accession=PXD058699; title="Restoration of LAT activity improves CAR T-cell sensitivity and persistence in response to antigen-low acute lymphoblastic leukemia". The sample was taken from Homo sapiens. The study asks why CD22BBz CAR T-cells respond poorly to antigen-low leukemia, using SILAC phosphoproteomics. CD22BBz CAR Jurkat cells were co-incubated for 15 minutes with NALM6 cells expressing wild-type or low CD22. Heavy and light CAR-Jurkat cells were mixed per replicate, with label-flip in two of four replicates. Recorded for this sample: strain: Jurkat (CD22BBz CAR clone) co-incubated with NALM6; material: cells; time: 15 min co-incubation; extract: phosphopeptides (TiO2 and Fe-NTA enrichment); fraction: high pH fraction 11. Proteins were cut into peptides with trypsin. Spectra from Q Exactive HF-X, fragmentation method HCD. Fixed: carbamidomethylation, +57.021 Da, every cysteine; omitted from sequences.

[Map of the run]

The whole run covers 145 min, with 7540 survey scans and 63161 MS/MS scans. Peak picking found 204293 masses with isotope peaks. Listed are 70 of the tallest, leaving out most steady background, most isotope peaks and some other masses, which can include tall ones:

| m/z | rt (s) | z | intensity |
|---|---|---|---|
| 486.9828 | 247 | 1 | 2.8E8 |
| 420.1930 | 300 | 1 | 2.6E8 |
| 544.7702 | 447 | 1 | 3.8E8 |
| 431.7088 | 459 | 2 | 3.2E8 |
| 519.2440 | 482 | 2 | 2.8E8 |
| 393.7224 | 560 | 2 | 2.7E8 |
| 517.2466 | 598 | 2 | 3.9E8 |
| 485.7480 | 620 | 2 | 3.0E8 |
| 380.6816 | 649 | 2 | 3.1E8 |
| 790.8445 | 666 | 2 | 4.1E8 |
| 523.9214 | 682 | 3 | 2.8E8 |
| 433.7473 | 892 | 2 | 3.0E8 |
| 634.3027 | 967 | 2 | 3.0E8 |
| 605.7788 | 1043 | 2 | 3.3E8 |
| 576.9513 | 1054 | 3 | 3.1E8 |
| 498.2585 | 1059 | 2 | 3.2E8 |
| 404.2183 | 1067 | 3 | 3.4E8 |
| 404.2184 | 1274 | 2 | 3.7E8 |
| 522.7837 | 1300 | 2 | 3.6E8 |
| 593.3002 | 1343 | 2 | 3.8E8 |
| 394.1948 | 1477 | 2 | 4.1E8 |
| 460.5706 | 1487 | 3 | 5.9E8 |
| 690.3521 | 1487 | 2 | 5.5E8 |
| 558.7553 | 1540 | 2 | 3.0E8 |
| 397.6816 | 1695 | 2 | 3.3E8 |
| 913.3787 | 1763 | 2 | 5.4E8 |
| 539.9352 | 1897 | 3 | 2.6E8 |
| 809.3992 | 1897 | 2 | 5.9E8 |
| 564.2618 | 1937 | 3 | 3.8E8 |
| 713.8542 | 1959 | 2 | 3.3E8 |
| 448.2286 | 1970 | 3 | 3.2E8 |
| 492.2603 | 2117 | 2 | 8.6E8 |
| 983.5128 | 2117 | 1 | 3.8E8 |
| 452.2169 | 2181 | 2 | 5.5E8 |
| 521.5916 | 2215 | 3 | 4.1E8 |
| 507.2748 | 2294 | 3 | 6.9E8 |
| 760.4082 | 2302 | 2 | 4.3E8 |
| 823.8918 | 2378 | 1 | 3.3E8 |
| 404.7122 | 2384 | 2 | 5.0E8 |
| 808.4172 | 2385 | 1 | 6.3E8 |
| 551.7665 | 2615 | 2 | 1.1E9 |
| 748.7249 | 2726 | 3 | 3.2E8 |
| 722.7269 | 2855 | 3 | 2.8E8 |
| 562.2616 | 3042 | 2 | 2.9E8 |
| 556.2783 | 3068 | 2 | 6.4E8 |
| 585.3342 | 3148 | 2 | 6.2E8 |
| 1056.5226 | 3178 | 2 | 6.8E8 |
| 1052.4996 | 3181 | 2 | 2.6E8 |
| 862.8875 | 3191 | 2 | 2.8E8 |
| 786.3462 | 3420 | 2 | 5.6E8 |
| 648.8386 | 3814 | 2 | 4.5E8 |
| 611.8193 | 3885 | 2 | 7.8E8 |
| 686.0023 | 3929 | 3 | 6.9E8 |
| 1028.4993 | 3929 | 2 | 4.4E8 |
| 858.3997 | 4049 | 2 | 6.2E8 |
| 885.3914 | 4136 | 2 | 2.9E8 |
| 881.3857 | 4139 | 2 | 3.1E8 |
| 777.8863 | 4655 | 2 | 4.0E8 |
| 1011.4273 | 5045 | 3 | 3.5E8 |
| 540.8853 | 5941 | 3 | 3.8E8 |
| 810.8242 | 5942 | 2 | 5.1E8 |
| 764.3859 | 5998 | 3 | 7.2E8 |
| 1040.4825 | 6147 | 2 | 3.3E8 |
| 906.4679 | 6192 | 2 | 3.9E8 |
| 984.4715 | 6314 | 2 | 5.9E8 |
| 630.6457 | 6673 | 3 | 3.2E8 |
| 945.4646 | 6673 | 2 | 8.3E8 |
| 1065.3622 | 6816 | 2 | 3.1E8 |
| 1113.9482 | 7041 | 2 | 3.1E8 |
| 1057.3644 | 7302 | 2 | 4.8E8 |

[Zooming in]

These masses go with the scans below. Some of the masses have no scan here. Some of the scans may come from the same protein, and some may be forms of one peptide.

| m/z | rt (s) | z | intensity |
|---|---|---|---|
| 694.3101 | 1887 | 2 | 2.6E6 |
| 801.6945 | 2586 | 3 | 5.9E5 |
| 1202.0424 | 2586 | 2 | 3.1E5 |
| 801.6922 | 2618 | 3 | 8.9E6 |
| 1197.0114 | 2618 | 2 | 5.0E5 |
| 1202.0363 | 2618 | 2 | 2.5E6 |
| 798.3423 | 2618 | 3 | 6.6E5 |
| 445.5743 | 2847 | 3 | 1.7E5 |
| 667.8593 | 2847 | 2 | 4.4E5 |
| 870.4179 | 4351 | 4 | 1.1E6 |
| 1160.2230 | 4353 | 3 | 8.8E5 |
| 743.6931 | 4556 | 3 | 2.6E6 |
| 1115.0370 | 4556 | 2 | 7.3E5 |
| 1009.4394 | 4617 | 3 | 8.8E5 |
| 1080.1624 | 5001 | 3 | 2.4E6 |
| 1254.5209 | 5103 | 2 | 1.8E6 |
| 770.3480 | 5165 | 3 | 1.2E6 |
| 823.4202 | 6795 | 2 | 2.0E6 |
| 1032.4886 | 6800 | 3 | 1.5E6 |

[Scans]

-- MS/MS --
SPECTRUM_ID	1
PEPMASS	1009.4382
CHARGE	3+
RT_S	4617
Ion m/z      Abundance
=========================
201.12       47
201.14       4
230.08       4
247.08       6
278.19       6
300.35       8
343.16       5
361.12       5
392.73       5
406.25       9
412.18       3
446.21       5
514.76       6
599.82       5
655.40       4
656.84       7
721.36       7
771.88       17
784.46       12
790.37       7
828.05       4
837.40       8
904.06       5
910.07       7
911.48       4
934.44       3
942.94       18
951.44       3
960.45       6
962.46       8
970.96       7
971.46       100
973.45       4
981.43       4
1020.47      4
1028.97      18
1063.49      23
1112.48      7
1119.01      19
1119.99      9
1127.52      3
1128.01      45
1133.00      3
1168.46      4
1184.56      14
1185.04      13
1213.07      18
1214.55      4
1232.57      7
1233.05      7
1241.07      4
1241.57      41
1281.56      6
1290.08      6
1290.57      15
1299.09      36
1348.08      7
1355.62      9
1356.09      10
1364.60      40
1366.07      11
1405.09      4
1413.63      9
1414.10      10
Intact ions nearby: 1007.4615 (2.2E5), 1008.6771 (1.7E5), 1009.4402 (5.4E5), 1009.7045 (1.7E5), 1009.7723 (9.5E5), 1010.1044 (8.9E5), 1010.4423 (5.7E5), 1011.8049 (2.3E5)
What each peak is: y17²⁺ at 971.46, b2 at 201.12, y20-H3PO4²⁺ at 1128.01, y23-H3PO4²⁺ at 1241.57, y25-H3PO4²⁺ at 1364.60, y24-H3PO4²⁺ at 1299.09, y19-H3PO4²⁺ at 1063.49, y22-H3PO4²⁺ at 1213.07, y16²⁺ at 942.94, y18²⁺ at 1028.97, y13²⁺ at 771.88, y23²⁺ at 1290.57, y21-H3PO4²⁺ at 1184.56, y6 at 784.46, y3 at 406.25, y14²⁺ at 837.40, y17-H2O²⁺ at 962.46, y12²⁺ at 721.36, y24²⁺ at 1348.08, y11²⁺ at 656.84, y19²⁺ at 1112.48, y8²⁺ at 514.76, internal MD at 247.08, y23-H2O²⁺ at 1281.56, internal DGGL at 343.16, y6²⁺ at 392.73, y10²⁺ at 599.82, internal MDGG at 361.12, y5 at 655.40, y25-NH3²⁺ at 1405.09, internal DGG at 230.08, y18-NH3²⁺ at 1020.47, y16-NH3²⁺ at 934.44
Best hit: TVMDGGLES(ph)DGPNMTENGLEDESR(+6)PQR(+6) (0.99)
From: RNA-binding protein FXR2 (FXR2, P51116)

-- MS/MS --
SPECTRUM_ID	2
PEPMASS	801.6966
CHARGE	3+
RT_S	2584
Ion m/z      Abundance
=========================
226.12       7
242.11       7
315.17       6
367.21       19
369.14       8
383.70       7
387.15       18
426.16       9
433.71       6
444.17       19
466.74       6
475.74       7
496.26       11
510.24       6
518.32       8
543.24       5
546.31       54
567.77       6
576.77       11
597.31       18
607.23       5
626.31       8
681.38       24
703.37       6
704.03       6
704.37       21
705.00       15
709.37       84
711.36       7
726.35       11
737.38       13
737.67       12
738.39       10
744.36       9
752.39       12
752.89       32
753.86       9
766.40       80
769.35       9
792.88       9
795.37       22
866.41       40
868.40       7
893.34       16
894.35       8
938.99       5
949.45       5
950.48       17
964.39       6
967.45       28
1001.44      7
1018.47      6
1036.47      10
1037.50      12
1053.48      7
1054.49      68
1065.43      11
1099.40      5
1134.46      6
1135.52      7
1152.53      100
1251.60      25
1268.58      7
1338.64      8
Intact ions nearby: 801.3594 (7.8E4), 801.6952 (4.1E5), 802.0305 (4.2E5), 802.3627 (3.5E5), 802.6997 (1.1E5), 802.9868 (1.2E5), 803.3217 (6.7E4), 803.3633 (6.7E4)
What each peak is: b12 at 1152.53, b7 at 709.37, b8 at 766.40, y10-H3PO4 at 1054.49, b6 at 546.31, y8-H3PO4 at 866.41, y9-H3PO4 at 967.45, b13 at 1251.60, a7 at 681.38, y7-H3PO4 at 795.37, y3 at 367.21, internal PSSD at 387.15, y5 at 597.31, b10 at 950.48, y7 at 893.34, b12²⁺ at 576.77, y4 at 496.26, y9 at 1065.43, y6 at 726.35, a6 at 518.32, b14 at 1338.64, b13²⁺ at 626.31, b10²⁺ at 475.74, b8²⁺ at 383.70, y12-H3PO4 at 1268.58, b12-NH3 at 1135.52, internal GPA at 226.12, internal GPS at 242.11, y8 at 964.39, b10-H2O²⁺ at 466.74, y8-H3PO4²⁺ at 433.71, b12-H2O²⁺ at 567.77, y10-H2O at 1134.46
Best hit: R(+6)TGGPAYGPSSDVSTAS(ph)ETESEK(+4) (0.98)
From: RNA-binding protein FXR2 (FXR2, P51116)

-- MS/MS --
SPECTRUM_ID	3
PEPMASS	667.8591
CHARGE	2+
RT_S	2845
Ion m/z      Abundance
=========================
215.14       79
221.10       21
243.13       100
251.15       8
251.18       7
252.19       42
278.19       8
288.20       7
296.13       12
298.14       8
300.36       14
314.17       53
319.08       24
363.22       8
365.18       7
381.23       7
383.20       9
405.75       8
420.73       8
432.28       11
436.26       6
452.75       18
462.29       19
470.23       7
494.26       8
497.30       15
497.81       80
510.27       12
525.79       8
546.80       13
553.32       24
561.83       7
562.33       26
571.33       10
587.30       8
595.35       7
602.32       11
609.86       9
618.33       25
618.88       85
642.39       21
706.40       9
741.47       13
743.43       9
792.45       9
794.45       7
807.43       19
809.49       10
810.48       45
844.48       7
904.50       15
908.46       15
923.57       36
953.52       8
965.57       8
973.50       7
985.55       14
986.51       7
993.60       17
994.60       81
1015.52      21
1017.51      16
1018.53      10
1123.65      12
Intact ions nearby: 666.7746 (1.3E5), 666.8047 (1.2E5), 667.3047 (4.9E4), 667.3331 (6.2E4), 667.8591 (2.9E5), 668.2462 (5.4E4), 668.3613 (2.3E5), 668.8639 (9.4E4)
What each peak is: b2 at 243.13, precursor-H3PO4²⁺ at 618.88, y9-H3PO4 at 994.60, y9-H3PO4²⁺ at 497.81, a2 at 215.14, b3 at 314.17, y7-H3PO4 at 810.48, y2 at 252.19, y8-H3PO4 at 923.57, y10-H3PO4²⁺ at 562.33, y5 at 642.39, y8-H3PO4²⁺ at 462.29, b7-H2O at 807.43, y7 at 908.46, b9-H3PO4 at 985.55, y9²⁺ at 546.80, y6 at 741.47, y4 at 510.27, y10-H3PO4 at 1123.65, y10-H2O²⁺ at 602.32, y7-H3PO4²⁺ at 405.75, y3-H2O at 363.22, y3 at 381.23, b6-H3PO4 at 595.35
Best hit: LEALS(ph)VK(+4)EETK(+4) (0.99)
From: Ran-specific GTPase-activating protein (RANBP1, P43487)

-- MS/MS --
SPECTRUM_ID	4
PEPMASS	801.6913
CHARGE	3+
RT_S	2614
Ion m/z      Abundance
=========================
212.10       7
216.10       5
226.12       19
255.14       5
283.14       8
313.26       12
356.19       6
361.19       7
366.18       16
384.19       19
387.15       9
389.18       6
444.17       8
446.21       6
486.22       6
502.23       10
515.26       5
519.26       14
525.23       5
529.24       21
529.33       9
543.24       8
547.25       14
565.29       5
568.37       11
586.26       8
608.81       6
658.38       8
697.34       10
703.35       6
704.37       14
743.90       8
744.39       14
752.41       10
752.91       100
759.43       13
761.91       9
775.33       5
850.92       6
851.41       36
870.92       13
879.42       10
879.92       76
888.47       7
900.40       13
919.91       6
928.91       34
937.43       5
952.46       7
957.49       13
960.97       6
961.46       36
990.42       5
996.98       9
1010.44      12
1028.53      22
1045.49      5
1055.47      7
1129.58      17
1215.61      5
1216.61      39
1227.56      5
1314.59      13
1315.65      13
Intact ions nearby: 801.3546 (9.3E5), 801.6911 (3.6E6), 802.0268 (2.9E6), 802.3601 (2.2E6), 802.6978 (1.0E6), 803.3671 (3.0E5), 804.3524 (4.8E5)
What each peak is: y17-H3PO4²⁺ at 879.92, y11-H3PO4 at 1216.61, y16-H3PO4²⁺ at 851.41, y18-H3PO4²⁺ at 961.46, y17²⁺ at 928.91, y9-H3PO4 at 1028.53, b6-H2O at 529.24, b5 at 384.19, internal GPA at 226.12, y10-H3PO4 at 1129.58, b5-H2O at 366.18, b6 at 547.25, a6 at 519.26, y8-H3PO4 at 957.49, y16²⁺ at 900.40, y11 at 1314.59, y6 at 759.43, y2 at 313.26, y18²⁺ at 1010.44, internal PSSD at 387.15, y19-H3PO4²⁺ at 996.98, y4 at 529.33, b7-H2O at 586.26, y5 at 658.38, internal GGPA at 283.14, y7 at 888.47, y8 at 1055.47, internal GGP at 212.10, a5 at 356.19, y11-H3PO4²⁺ at 608.81, y17-H2O²⁺ at 919.91, internal GPAY at 389.18, internal PSSDV at 486.22, b3 at 216.10, y10-H3PO4²⁺ at 565.29, b11 at 990.42, y10 at 1227.56, y20-H3PO4²⁺ at 1045.49
Best hit: TGGPAYGPSSDVSTAS(ph)ETESEK(+4)R(+6) (0.99)
From: RNA-binding protein FXR2 (FXR2, P51116)

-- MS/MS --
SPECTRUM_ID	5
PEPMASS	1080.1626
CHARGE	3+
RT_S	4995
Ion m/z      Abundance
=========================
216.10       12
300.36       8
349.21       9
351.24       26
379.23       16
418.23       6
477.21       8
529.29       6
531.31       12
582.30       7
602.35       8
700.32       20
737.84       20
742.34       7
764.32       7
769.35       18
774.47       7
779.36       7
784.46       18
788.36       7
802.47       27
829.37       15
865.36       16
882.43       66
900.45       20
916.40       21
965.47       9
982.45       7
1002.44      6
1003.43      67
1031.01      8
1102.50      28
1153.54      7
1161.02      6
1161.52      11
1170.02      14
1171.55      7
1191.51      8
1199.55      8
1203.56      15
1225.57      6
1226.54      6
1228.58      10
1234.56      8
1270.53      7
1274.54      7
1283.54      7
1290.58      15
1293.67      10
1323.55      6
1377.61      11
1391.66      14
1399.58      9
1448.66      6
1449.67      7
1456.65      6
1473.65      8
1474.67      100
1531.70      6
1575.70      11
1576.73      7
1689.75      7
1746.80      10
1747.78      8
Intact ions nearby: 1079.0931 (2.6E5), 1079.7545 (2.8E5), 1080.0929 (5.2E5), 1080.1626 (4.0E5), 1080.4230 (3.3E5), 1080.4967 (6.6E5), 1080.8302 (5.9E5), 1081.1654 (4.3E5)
What each peak is: y14 at 1474.67, y9 at 1003.43, b7-H2O at 882.43, y10 at 1102.50, b7-H3PO4 at 802.47, y8 at 916.40, b7 at 900.45, b5 at 700.32, y14²⁺ at 737.84, b6-H2O at 769.35, y11 at 1203.56, y12 at 1290.58, y7 at 829.37, b12 at 1391.66, y23²⁺ at 1170.02, b4-H3PO4 at 531.31, internal TN at 216.10, y23-NH3²⁺ at 1161.52, y15 at 1575.70, y13 at 1377.61, b11 at 1228.58, b12-H3PO4 at 1293.67, b16-H2O at 1746.80, b2 at 349.21, b5-H3PO4 at 602.35, b16-NH3 at 1747.78, b10-H2O at 1153.54, y15-H2O²⁺ at 779.36, y16 at 1689.75, y6 at 742.34, y5 at 582.30, b10 at 1171.55, b13 13C at 1449.67, y15²⁺ at 788.36, y24²⁺ at 1226.54, b13 at 1448.66, b3-H3PO4 at 418.23, b14-H2O at 1531.70, y23-H2O²⁺ at 1161.02, y14-H2O at 1456.65
Best hit: R(+6)WS(ph)LASLPSSGYGTNTPSSTVSSSCSSQEK(+4) (0.99)
From: Microtubule-associated serine/threonine-protein kinase 2 (MAST2, Q6P0Q8) (or a close relative)

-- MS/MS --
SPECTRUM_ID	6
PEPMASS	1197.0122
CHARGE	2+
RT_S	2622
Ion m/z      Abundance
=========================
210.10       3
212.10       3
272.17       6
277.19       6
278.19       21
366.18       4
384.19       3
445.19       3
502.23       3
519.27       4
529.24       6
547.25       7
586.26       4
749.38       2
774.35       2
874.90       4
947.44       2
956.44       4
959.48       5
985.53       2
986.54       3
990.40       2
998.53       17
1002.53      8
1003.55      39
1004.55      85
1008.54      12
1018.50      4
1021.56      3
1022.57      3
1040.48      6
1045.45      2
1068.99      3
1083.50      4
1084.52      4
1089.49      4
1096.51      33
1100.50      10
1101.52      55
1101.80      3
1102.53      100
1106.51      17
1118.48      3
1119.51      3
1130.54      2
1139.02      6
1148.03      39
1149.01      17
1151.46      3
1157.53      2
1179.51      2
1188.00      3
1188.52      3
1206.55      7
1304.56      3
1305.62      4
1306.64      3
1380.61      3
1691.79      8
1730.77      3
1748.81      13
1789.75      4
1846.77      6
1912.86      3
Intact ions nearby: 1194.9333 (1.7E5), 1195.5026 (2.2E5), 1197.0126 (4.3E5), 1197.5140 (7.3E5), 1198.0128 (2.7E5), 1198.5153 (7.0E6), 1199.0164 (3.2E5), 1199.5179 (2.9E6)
Relative to scan 4, the neutral mass is about 10.04 Da lighter. Recurring here: that scan's b5, b6 and b11. Shifted by that mass: scan 4's y6 to 749.38, y11 to 1304.56.
What each peak is: precursor-H3PO4²⁺ at 1148.03, y17-H3PO4 at 1748.81, y16-H3PO4 at 1691.79, b6 at 547.25, y11-H3PO4 at 1206.55, y17 at 1846.77, b6-H2O at 529.24, y20-H3PO4²⁺ at 1040.48, y9-H3PO4 at 1018.50, y18-H3PO4²⁺ at 956.44, y17-H3PO4²⁺ at 874.90, b12 at 1089.49, b7-H2O at 586.26, y12-H3PO4 at 1305.62, y16 at 1789.75, b5-H2O at 366.18, y10-H3PO4 at 1119.51, b5 at 384.19, y21-H3PO4²⁺ at 1068.99, precursor-NH3²⁺ at 1188.52, internal GGP at 212.10, y11 at 1304.56, precursor-H2O²⁺ at 1188.00, y6 at 749.38, b11 at 990.40, y8-H3PO4 at 947.44
Best hit: TGGPAYGPSSDVSTAS(ph)ETESEKR (0.80); TGGPAYGPSSDVSTASETES(ph)EKR (0.10)
These differ only in where the modification sits.
From: RNA-binding protein FXR2 (FXR2, P51116)

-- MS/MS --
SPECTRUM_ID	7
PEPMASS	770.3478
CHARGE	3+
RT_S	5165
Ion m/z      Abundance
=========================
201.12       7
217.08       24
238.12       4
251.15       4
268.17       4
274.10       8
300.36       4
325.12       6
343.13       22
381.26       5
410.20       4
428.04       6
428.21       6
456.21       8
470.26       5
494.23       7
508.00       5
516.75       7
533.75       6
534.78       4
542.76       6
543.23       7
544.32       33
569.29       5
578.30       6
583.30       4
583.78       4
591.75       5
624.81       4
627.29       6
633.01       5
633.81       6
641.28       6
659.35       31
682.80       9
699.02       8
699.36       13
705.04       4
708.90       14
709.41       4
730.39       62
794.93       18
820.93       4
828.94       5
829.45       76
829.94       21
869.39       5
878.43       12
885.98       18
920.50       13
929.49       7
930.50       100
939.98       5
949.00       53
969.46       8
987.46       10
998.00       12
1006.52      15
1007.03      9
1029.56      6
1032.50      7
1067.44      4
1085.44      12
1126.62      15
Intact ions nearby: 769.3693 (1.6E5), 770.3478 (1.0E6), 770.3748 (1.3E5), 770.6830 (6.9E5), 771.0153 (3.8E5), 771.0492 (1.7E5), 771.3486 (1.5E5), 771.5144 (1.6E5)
What each peak is: y8 at 930.50, y7 at 829.45, y6 at 730.39, y4 at 544.32, y5 at 659.35, b2 at 217.08, b4-H3PO4 at 343.13, y14²⁺ at 794.93, y16-H3PO4²⁺ at 885.98, y10 at 1126.62, y12²⁺ at 708.90, y18-H3PO4²⁺ at 998.00, y15²⁺ at 878.43, b10-H3PO4 at 1085.44, b3 at 274.10, b5-H3PO4 at 456.21, b10-H3PO4²⁺ at 543.23, internal VT at 201.12, y9 at 1029.56, b12-H3PO4²⁺ at 641.28, y3 at 381.26, b11-H3PO4²⁺ at 591.75, y2 at 268.17, y2-NH3 at 251.15
Best hit: TDGS(ph)IS(ph)GDR(+6)QPVTVADYISR(+6) (0.99)
From: RNA-binding protein FXR2 (FXR2, P51116)

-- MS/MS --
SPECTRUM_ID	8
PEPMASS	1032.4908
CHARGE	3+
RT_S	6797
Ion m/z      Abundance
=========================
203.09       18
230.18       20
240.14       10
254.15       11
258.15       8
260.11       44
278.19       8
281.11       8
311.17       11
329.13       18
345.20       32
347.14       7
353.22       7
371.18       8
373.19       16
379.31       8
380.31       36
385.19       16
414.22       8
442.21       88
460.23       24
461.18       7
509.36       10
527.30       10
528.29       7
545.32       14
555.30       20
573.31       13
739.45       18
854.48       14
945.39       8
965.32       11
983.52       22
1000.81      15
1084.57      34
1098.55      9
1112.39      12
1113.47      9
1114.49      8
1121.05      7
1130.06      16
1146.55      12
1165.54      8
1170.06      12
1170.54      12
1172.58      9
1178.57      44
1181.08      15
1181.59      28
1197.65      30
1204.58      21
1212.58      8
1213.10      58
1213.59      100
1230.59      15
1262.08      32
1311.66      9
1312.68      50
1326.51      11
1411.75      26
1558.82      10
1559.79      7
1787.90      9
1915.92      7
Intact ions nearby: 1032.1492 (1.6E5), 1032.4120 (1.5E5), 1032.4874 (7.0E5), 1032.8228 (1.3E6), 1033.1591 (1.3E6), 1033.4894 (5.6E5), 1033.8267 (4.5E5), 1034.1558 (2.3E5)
What each peak is: y21-H3PO4²⁺ 13C at 1213.59, b5-H2O at 442.21, y21-H3PO4²⁺ at 1213.10, y11 at 1312.68, b3 at 260.11, y3 at 380.31, y9 at 1084.57, y21²⁺ at 1262.08, a4 at 345.20, y10 at 1197.65, y12 at 1411.75, b5 at 460.23, y8 at 983.52, b6-H2O at 555.30, internal PK(+4) at 230.18, b2 at 203.09, y6 at 739.45, b4 at 373.19, y19²⁺ at 1130.06, y7 at 854.48, a6 at 545.32, b6 at 573.31, y13 at 1558.82, y4 at 509.36, internal GIS-H2O at 240.14, internal GIS at 258.15, internal PS(ph)PV at 461.18, y19-H2O²⁺ at 1121.05
Best hit: AMGISIPS(ph)PVM(ox)ENNFVDLTEDTEEPK(+4)K(+4) (0.99)
From: Bromodomain-containing protein 7 (BRD7, Q9NPI1)

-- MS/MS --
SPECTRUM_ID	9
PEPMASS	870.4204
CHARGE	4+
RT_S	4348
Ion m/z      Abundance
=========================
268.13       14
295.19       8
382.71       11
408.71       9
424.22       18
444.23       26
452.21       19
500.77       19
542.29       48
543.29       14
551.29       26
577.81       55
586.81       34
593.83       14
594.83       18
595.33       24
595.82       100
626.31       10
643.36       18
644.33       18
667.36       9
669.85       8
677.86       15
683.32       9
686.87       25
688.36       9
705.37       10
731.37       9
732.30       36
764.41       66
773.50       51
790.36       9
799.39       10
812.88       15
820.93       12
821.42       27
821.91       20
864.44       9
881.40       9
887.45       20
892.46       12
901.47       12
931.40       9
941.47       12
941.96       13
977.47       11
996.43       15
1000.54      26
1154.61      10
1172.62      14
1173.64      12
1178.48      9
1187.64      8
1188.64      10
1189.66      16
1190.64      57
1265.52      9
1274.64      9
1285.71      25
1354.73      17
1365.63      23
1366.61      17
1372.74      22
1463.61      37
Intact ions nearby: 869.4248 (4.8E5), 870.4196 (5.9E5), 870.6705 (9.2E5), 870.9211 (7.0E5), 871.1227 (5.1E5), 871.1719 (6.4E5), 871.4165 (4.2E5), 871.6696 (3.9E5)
What each peak is: y8 at 764.41, b11-H2O²⁺ at 577.81, b10-H2O²⁺ at 542.29, y14 at 1463.61, y14²⁺ at 732.30, b11²⁺ at 586.81, b10²⁺ at 551.29, b8²⁺ at 444.23, b9 at 1000.54, b13²⁺ at 686.87, b12 at 1285.71, y14-H3PO4 at 1365.63, b13 at 1372.74, b8 at 887.45, b9²⁺ at 500.77, b12²⁺ at 643.36, b13-H2O at 1354.73, b13-H2O²⁺ at 677.86, y20-H2O²⁺ at 996.43, b11 at 1172.62, b16-NH3²⁺ at 820.93, b18-H2O²⁺ at 892.46, b18²⁺ at 901.47, y8²⁺ at 382.71, b7-NH3 at 799.39, b11-H2O at 1154.61, b17-NH3²⁺ at 864.44, y7 at 667.36, b25²⁺ at 1274.64, b6 at 688.36, y12 at 1265.52, y14-H3PO4²⁺ at 683.32, y11 at 1178.48, b7²⁺ at 408.71, y3 at 295.19
Best hit: AQHLHTQALTALSPSTSGLTPTSSCS(ph)PPSSTSGK(+4) (0.85); other (0.15)
From: Microtubule-associated serine/threonine-protein kinase 2 (MAST2, Q6P0Q8)

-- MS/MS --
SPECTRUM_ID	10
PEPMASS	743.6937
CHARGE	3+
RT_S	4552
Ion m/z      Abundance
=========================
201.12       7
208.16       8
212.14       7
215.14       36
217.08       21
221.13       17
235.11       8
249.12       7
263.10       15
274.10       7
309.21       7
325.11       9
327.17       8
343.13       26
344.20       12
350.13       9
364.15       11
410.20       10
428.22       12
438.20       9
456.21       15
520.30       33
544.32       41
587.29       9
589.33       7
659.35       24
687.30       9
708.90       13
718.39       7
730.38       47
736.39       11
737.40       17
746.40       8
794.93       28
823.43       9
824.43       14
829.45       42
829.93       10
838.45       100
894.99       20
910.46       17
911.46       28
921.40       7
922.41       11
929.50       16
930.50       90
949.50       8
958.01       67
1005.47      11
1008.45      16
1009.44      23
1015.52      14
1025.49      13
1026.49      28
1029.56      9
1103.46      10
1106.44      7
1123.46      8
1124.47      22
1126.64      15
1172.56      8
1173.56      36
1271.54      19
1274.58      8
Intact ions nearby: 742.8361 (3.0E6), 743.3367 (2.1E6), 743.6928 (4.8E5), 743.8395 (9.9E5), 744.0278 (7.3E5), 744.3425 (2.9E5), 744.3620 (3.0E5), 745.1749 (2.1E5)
Against scan 7, this peptide measures about 79.96 Da lighter. Shared peaks include scan 7's y4, y5, y6, y7, y8, y9, y12²⁺ and y14²⁺. Moved by the same mass, divided by the ion's charge: scan 7's y15²⁺ to 838.45.
What each peak is: y15²⁺ at 838.45, y8 at 930.50, y18-H3PO4²⁺ at 958.01, y6 at 730.38, y7 at 829.45, y4 at 544.32, y14²⁺ at 794.93, b4-H3PO4 at 343.13, y5 at 659.35, b2 at 217.08, y16²⁺ at 894.99, y17-H3PO4²⁺ at 929.50, b5-H3PO4 at 456.21, y19-H3PO4²⁺ at 1015.52, y12²⁺ at 708.90, b10-H3PO4 at 1005.47, y15-NH3²⁺ at 829.93, b10 at 1103.46, y9 at 1029.56, internal ADY at 350.13, internal IS at 201.12, b3 at 274.10
Best hit: TDGS(ph)ISGDR(+6)QPVTVADYISR(+6) (0.99)
From: RNA-binding protein FXR2 (FXR2, P51116)

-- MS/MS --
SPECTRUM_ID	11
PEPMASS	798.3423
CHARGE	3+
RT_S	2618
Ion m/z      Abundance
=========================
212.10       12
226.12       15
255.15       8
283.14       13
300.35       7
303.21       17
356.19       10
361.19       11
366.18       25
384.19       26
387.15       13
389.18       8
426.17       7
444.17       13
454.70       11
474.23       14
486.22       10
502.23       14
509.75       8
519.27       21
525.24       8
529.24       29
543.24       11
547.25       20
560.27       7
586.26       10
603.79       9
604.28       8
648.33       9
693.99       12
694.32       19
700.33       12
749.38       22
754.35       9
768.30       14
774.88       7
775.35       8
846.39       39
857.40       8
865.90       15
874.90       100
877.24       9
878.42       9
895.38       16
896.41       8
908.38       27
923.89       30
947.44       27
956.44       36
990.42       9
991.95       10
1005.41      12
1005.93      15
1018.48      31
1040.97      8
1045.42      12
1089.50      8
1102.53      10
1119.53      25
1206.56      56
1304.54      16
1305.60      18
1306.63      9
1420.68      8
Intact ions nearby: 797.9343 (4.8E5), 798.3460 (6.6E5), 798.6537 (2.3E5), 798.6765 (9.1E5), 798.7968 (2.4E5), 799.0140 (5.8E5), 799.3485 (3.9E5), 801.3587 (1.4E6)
Compared with scan 4, the neutral mass is about 10.05 Da lighter. Recurring here: scan 4's b5, b6 and b11. Shifted by that mass: scan 4's y2 to 303.21, y5 to 648.33, y6 to 749.38, y7 to 878.42, y8 to 1045.42.
What each peak is: y17-H3PO4²⁺ at 874.90, y11-H3PO4 at 1206.56, y16-H3PO4²⁺ at 846.39, y18-H3PO4²⁺ at 956.44, y9-H3PO4 at 1018.48, y17²⁺ at 923.89, b6-H2O at 529.24, y8-H3PO4 at 947.44, b5 at 384.19, y10-H3PO4 at 1119.53, b5-H2O at 366.18, y6 at 749.38, b6 at 547.25, y2 at 303.21, y11 at 1304.54, y16²⁺ at 895.38, internal GPA at 226.12, y8-H3PO4²⁺ at 474.23, internal PSSD at 387.15, internal GGPA at 283.14, y8 at 1045.42, y18²⁺ at 1005.41, internal GGP at 212.10, a5 at 356.19, y19-H3PO4²⁺ at 991.95, internal PSSDV at 486.22, b7-H2O at 586.26, y7 at 878.42, y14-H3PO4²⁺ at 754.35, y11-H3PO4²⁺ at 603.79, b11 at 990.42, y5 at 648.33, internal GPAY at 389.18, y9-H3PO4²⁺ at 509.75, y10-H3PO4²⁺ at 560.27
Best hit: TGGPAYGPSSDVSTAS(ph)ETESEKR (0.99)
From: RNA-binding protein FXR2 (FXR2, P51116)

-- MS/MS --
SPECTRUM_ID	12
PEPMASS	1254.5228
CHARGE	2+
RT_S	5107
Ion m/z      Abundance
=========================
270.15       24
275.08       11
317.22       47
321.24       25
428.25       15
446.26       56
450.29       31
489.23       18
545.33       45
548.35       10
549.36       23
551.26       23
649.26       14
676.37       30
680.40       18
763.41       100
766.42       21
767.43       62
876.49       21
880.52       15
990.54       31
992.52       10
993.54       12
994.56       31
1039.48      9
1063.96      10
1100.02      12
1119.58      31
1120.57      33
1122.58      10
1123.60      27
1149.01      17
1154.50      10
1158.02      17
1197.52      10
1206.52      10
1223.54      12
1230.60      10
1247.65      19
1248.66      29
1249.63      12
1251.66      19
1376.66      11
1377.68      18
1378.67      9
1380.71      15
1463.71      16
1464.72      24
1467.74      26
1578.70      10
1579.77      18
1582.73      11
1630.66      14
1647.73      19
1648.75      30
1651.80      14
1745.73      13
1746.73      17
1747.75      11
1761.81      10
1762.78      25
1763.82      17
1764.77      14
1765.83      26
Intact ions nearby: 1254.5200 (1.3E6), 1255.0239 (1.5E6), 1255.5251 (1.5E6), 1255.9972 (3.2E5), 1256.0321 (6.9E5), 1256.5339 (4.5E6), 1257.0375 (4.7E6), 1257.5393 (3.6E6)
What each peak is: y7 at 763.41, y4 at 446.26, y3 at 317.22, y5 at 545.33, y10 at 1119.58, y9 at 990.54, y6 at 676.37, y13 13C at 1464.72, b3-H2O at 270.15, y8 at 876.49, y11 at 1247.65, b5 at 489.23, y15 13C at 1746.73, y13 at 1463.71, y4-H2O at 428.25, b6 at 649.26, y15 at 1745.73, y12 at 1376.66, y16-H3PO4 at 1761.81, y11-NH3 at 1230.60
Best hit: SSLSNCNS(ph)DSEQENISMVEGLK (0.95)
From: SHC SH2 domain-binding protein 1 (SHCBP1, Q8NEM2)

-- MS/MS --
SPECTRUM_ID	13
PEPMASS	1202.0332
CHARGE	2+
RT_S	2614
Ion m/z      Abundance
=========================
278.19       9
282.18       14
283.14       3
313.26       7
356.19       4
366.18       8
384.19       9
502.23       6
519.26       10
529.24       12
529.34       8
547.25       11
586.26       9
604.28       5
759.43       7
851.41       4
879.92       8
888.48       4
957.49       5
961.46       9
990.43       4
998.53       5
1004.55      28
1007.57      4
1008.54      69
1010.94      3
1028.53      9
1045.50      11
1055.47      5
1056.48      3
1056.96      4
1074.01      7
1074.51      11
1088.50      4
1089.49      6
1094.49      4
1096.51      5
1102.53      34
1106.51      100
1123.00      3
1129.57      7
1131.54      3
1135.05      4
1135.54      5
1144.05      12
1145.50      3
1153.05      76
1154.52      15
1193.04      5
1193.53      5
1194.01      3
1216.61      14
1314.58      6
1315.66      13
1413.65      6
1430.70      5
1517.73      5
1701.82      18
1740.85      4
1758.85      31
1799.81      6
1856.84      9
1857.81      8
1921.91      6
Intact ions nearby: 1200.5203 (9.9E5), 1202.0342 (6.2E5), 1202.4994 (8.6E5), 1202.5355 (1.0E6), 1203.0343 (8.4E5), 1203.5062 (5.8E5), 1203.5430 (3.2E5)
Same neutral mass as scan 4, at another charge and at about the same time. Shared peaks include scan 4's b6, b11, y2, y4, y6, y7, y8 and y11.
What each peak is: precursor-H3PO4²⁺ at 1153.05, y22-H3PO4²⁺ at 1102.53, y17-H3PO4 at 1758.85, y16-H3PO4 at 1701.82, y11-H3PO4 at 1216.61, y12-H3PO4 at 1315.66, b6-H2O at 529.24, y21-H3PO4²⁺ 13C at 1074.51, y20-H3PO4²⁺ at 1045.50, b6 at 547.25, a6 at 519.26, y17 at 1856.84, b7-H2O at 586.26, b5 at 384.19, y9-H3PO4 at 1028.53, y18-H3PO4²⁺ at 961.46, y4 at 529.34, y17-H3PO4²⁺ at 879.92, b5-H2O at 366.18, y2 at 313.26, y21-H3PO4²⁺ at 1074.01, y6 at 759.43, y10-H3PO4 at 1129.57, b12 at 1089.49, y11 at 1314.58, y18-H3PO4 at 1921.91, y16 at 1799.81, y12 at 1413.65, precursor-NH3²⁺ at 1193.53, precursor-H2O²⁺ at 1193.04, y14-H3PO4 at 1517.73, b7 at 604.28, y8-H3PO4 at 957.49, y13-H3PO4 at 1430.70, y8 at 1055.47, b11 at 990.43, y7 at 888.48, a5 at 356.19, y16-H3PO4²⁺ at 851.41, y20²⁺ at 1094.49, y21²⁺ at 1123.00, internal GGPA at 283.14
Best hit: TGGPAYGPSSDVSTAS(ph)ETESEK(+4)R(+6) (0.98)
From: RNA-binding protein FXR2 (FXR2, P51116)

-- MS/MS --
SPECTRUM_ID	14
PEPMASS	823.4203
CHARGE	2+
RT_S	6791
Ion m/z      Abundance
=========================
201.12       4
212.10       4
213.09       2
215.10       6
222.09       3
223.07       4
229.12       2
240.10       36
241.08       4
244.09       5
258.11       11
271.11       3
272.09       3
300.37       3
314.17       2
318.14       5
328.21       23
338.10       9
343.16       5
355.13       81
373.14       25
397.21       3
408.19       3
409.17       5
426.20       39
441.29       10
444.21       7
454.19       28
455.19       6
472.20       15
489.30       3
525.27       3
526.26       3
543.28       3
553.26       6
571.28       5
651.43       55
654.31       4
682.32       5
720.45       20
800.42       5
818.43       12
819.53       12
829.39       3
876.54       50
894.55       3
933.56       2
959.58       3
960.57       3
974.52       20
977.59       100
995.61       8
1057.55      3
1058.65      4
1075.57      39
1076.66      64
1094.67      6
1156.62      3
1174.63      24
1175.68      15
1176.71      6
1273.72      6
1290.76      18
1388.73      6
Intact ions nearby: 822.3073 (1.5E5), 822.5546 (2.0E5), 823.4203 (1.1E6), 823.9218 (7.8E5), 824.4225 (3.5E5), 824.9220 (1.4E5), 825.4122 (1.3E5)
What each peak is: y9-H3PO4 at 977.59, b3-H2O at 355.13, y10-H3PO4 at 1076.66, y5 at 651.43, y8-H3PO4 at 876.54, y9 at 1075.57, b2-H2O at 240.10, b4-H2O at 454.19, b3 at 373.14, y10 at 1174.63, y2 at 328.21, y8 at 974.52, y6-H3PO4 at 720.45, y12-H3PO4 at 1290.76, b4 at 472.20, y6 at 818.43, b2 at 258.11, y3 at 441.29, a4 at 444.21, y12 at 1388.73, internal DV at 215.10, b5-H2O at 553.26, internal QD at 244.09, internal QDV at 343.16, b5 at 571.28, y6-H2O at 800.42, internal VT at 201.12, b6-H2O at 654.31, a5 at 543.28, y10-H2O at 1156.62, y9-H3PO4²⁺ at 489.30, y9-H2O at 1057.55, internal DVV at 314.17
Best hit: EQDVVTGVS(ph)PLLFR(+6) (0.99)
From: Microtubule-associated serine/threonine-protein kinase 2 (MAST2, Q6P0Q8)

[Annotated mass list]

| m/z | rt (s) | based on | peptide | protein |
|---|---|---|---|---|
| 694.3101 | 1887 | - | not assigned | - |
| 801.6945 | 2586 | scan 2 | R(+6)TGGPAYGPSSDVSTAS(ph)ETESEK(+4) | FXR2 |
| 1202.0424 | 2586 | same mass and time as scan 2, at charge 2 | R(+6)TGGPAYGPSSDVSTAS(ph)ETESEK(+4) | FXR2 |
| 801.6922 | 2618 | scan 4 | TGGPAYGPSSDVSTAS(ph)ETESEK(+4)R(+6) | FXR2 |
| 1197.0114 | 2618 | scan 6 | TGGPAYGPSSDVSTAS(ph)ETESEKR (site uncertain) | FXR2 |
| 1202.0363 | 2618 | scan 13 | TGGPAYGPSSDVSTAS(ph)ETESEK(+4)R(+6) | FXR2 |
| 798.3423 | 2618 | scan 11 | TGGPAYGPSSDVSTAS(ph)ETESEKR | FXR2 |
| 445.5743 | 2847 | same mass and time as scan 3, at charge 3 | LEALS(ph)VK(+4)EETK(+4) | RANBP1 |
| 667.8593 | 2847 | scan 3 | LEALS(ph)VK(+4)EETK(+4) | RANBP1 |
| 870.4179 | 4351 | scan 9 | AQHLHTQALTALSPSTSGLTPTSSCS(ph)PPSSTSGK(+4) | MAST2 |
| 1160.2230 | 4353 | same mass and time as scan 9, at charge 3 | AQHLHTQALTALSPSTSGLTPTSSCS(ph)PPSSTSGK(+4) | MAST2 |
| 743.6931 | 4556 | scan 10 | TDGS(ph)ISGDR(+6)QPVTVADYISR(+6) | FXR2 |
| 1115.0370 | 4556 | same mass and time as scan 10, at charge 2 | TDGS(ph)ISGDR(+6)QPVTVADYISR(+6) | FXR2 |
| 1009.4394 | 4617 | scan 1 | TVMDGGLES(ph)DGPNMTENGLEDESR(+6)PQR(+6) | FXR2 |
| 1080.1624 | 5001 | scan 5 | R(+6)WS(ph)LASLPSSGYGTNTPSSTVSSSCSSQEK(+4) | MAST2 (or a close relative) |
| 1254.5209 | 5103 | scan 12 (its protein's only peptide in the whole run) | SSLSNCNS(ph)DSEQENISMVEGLK | SHCBP1 (rests on one peptide) |
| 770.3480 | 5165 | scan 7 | TDGS(ph)IS(ph)GDR(+6)QPVTVADYISR(+6) | FXR2 |
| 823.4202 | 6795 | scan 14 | EQDVVTGVS(ph)PLLFR(+6) | MAST2 |
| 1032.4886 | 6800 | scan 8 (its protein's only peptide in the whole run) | AMGISIPS(ph)PVM(ox)ENNFVDLTEDTEEPK(+4)K(+4) | BRD7 (rests on one peptide) |

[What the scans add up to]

- Scans 1, 2, 4, 6, 7, 10, 11 and 13: 4 peptides of RNA-binding protein FXR2 (FXR2, P51116). These scans cover residues 437-460, 558-584 and 598-617 of its 673 residues.
- Scans 5, 9 and 14: 3 peptides of Microtubule-associated serine/threonine-protein kinase 2 (MAST2, Q6P0Q8). These scans cover residues 58-71, 228-257 and 1619-1652 of its 1798 residues. 1 of the peptides could also come from a close relative.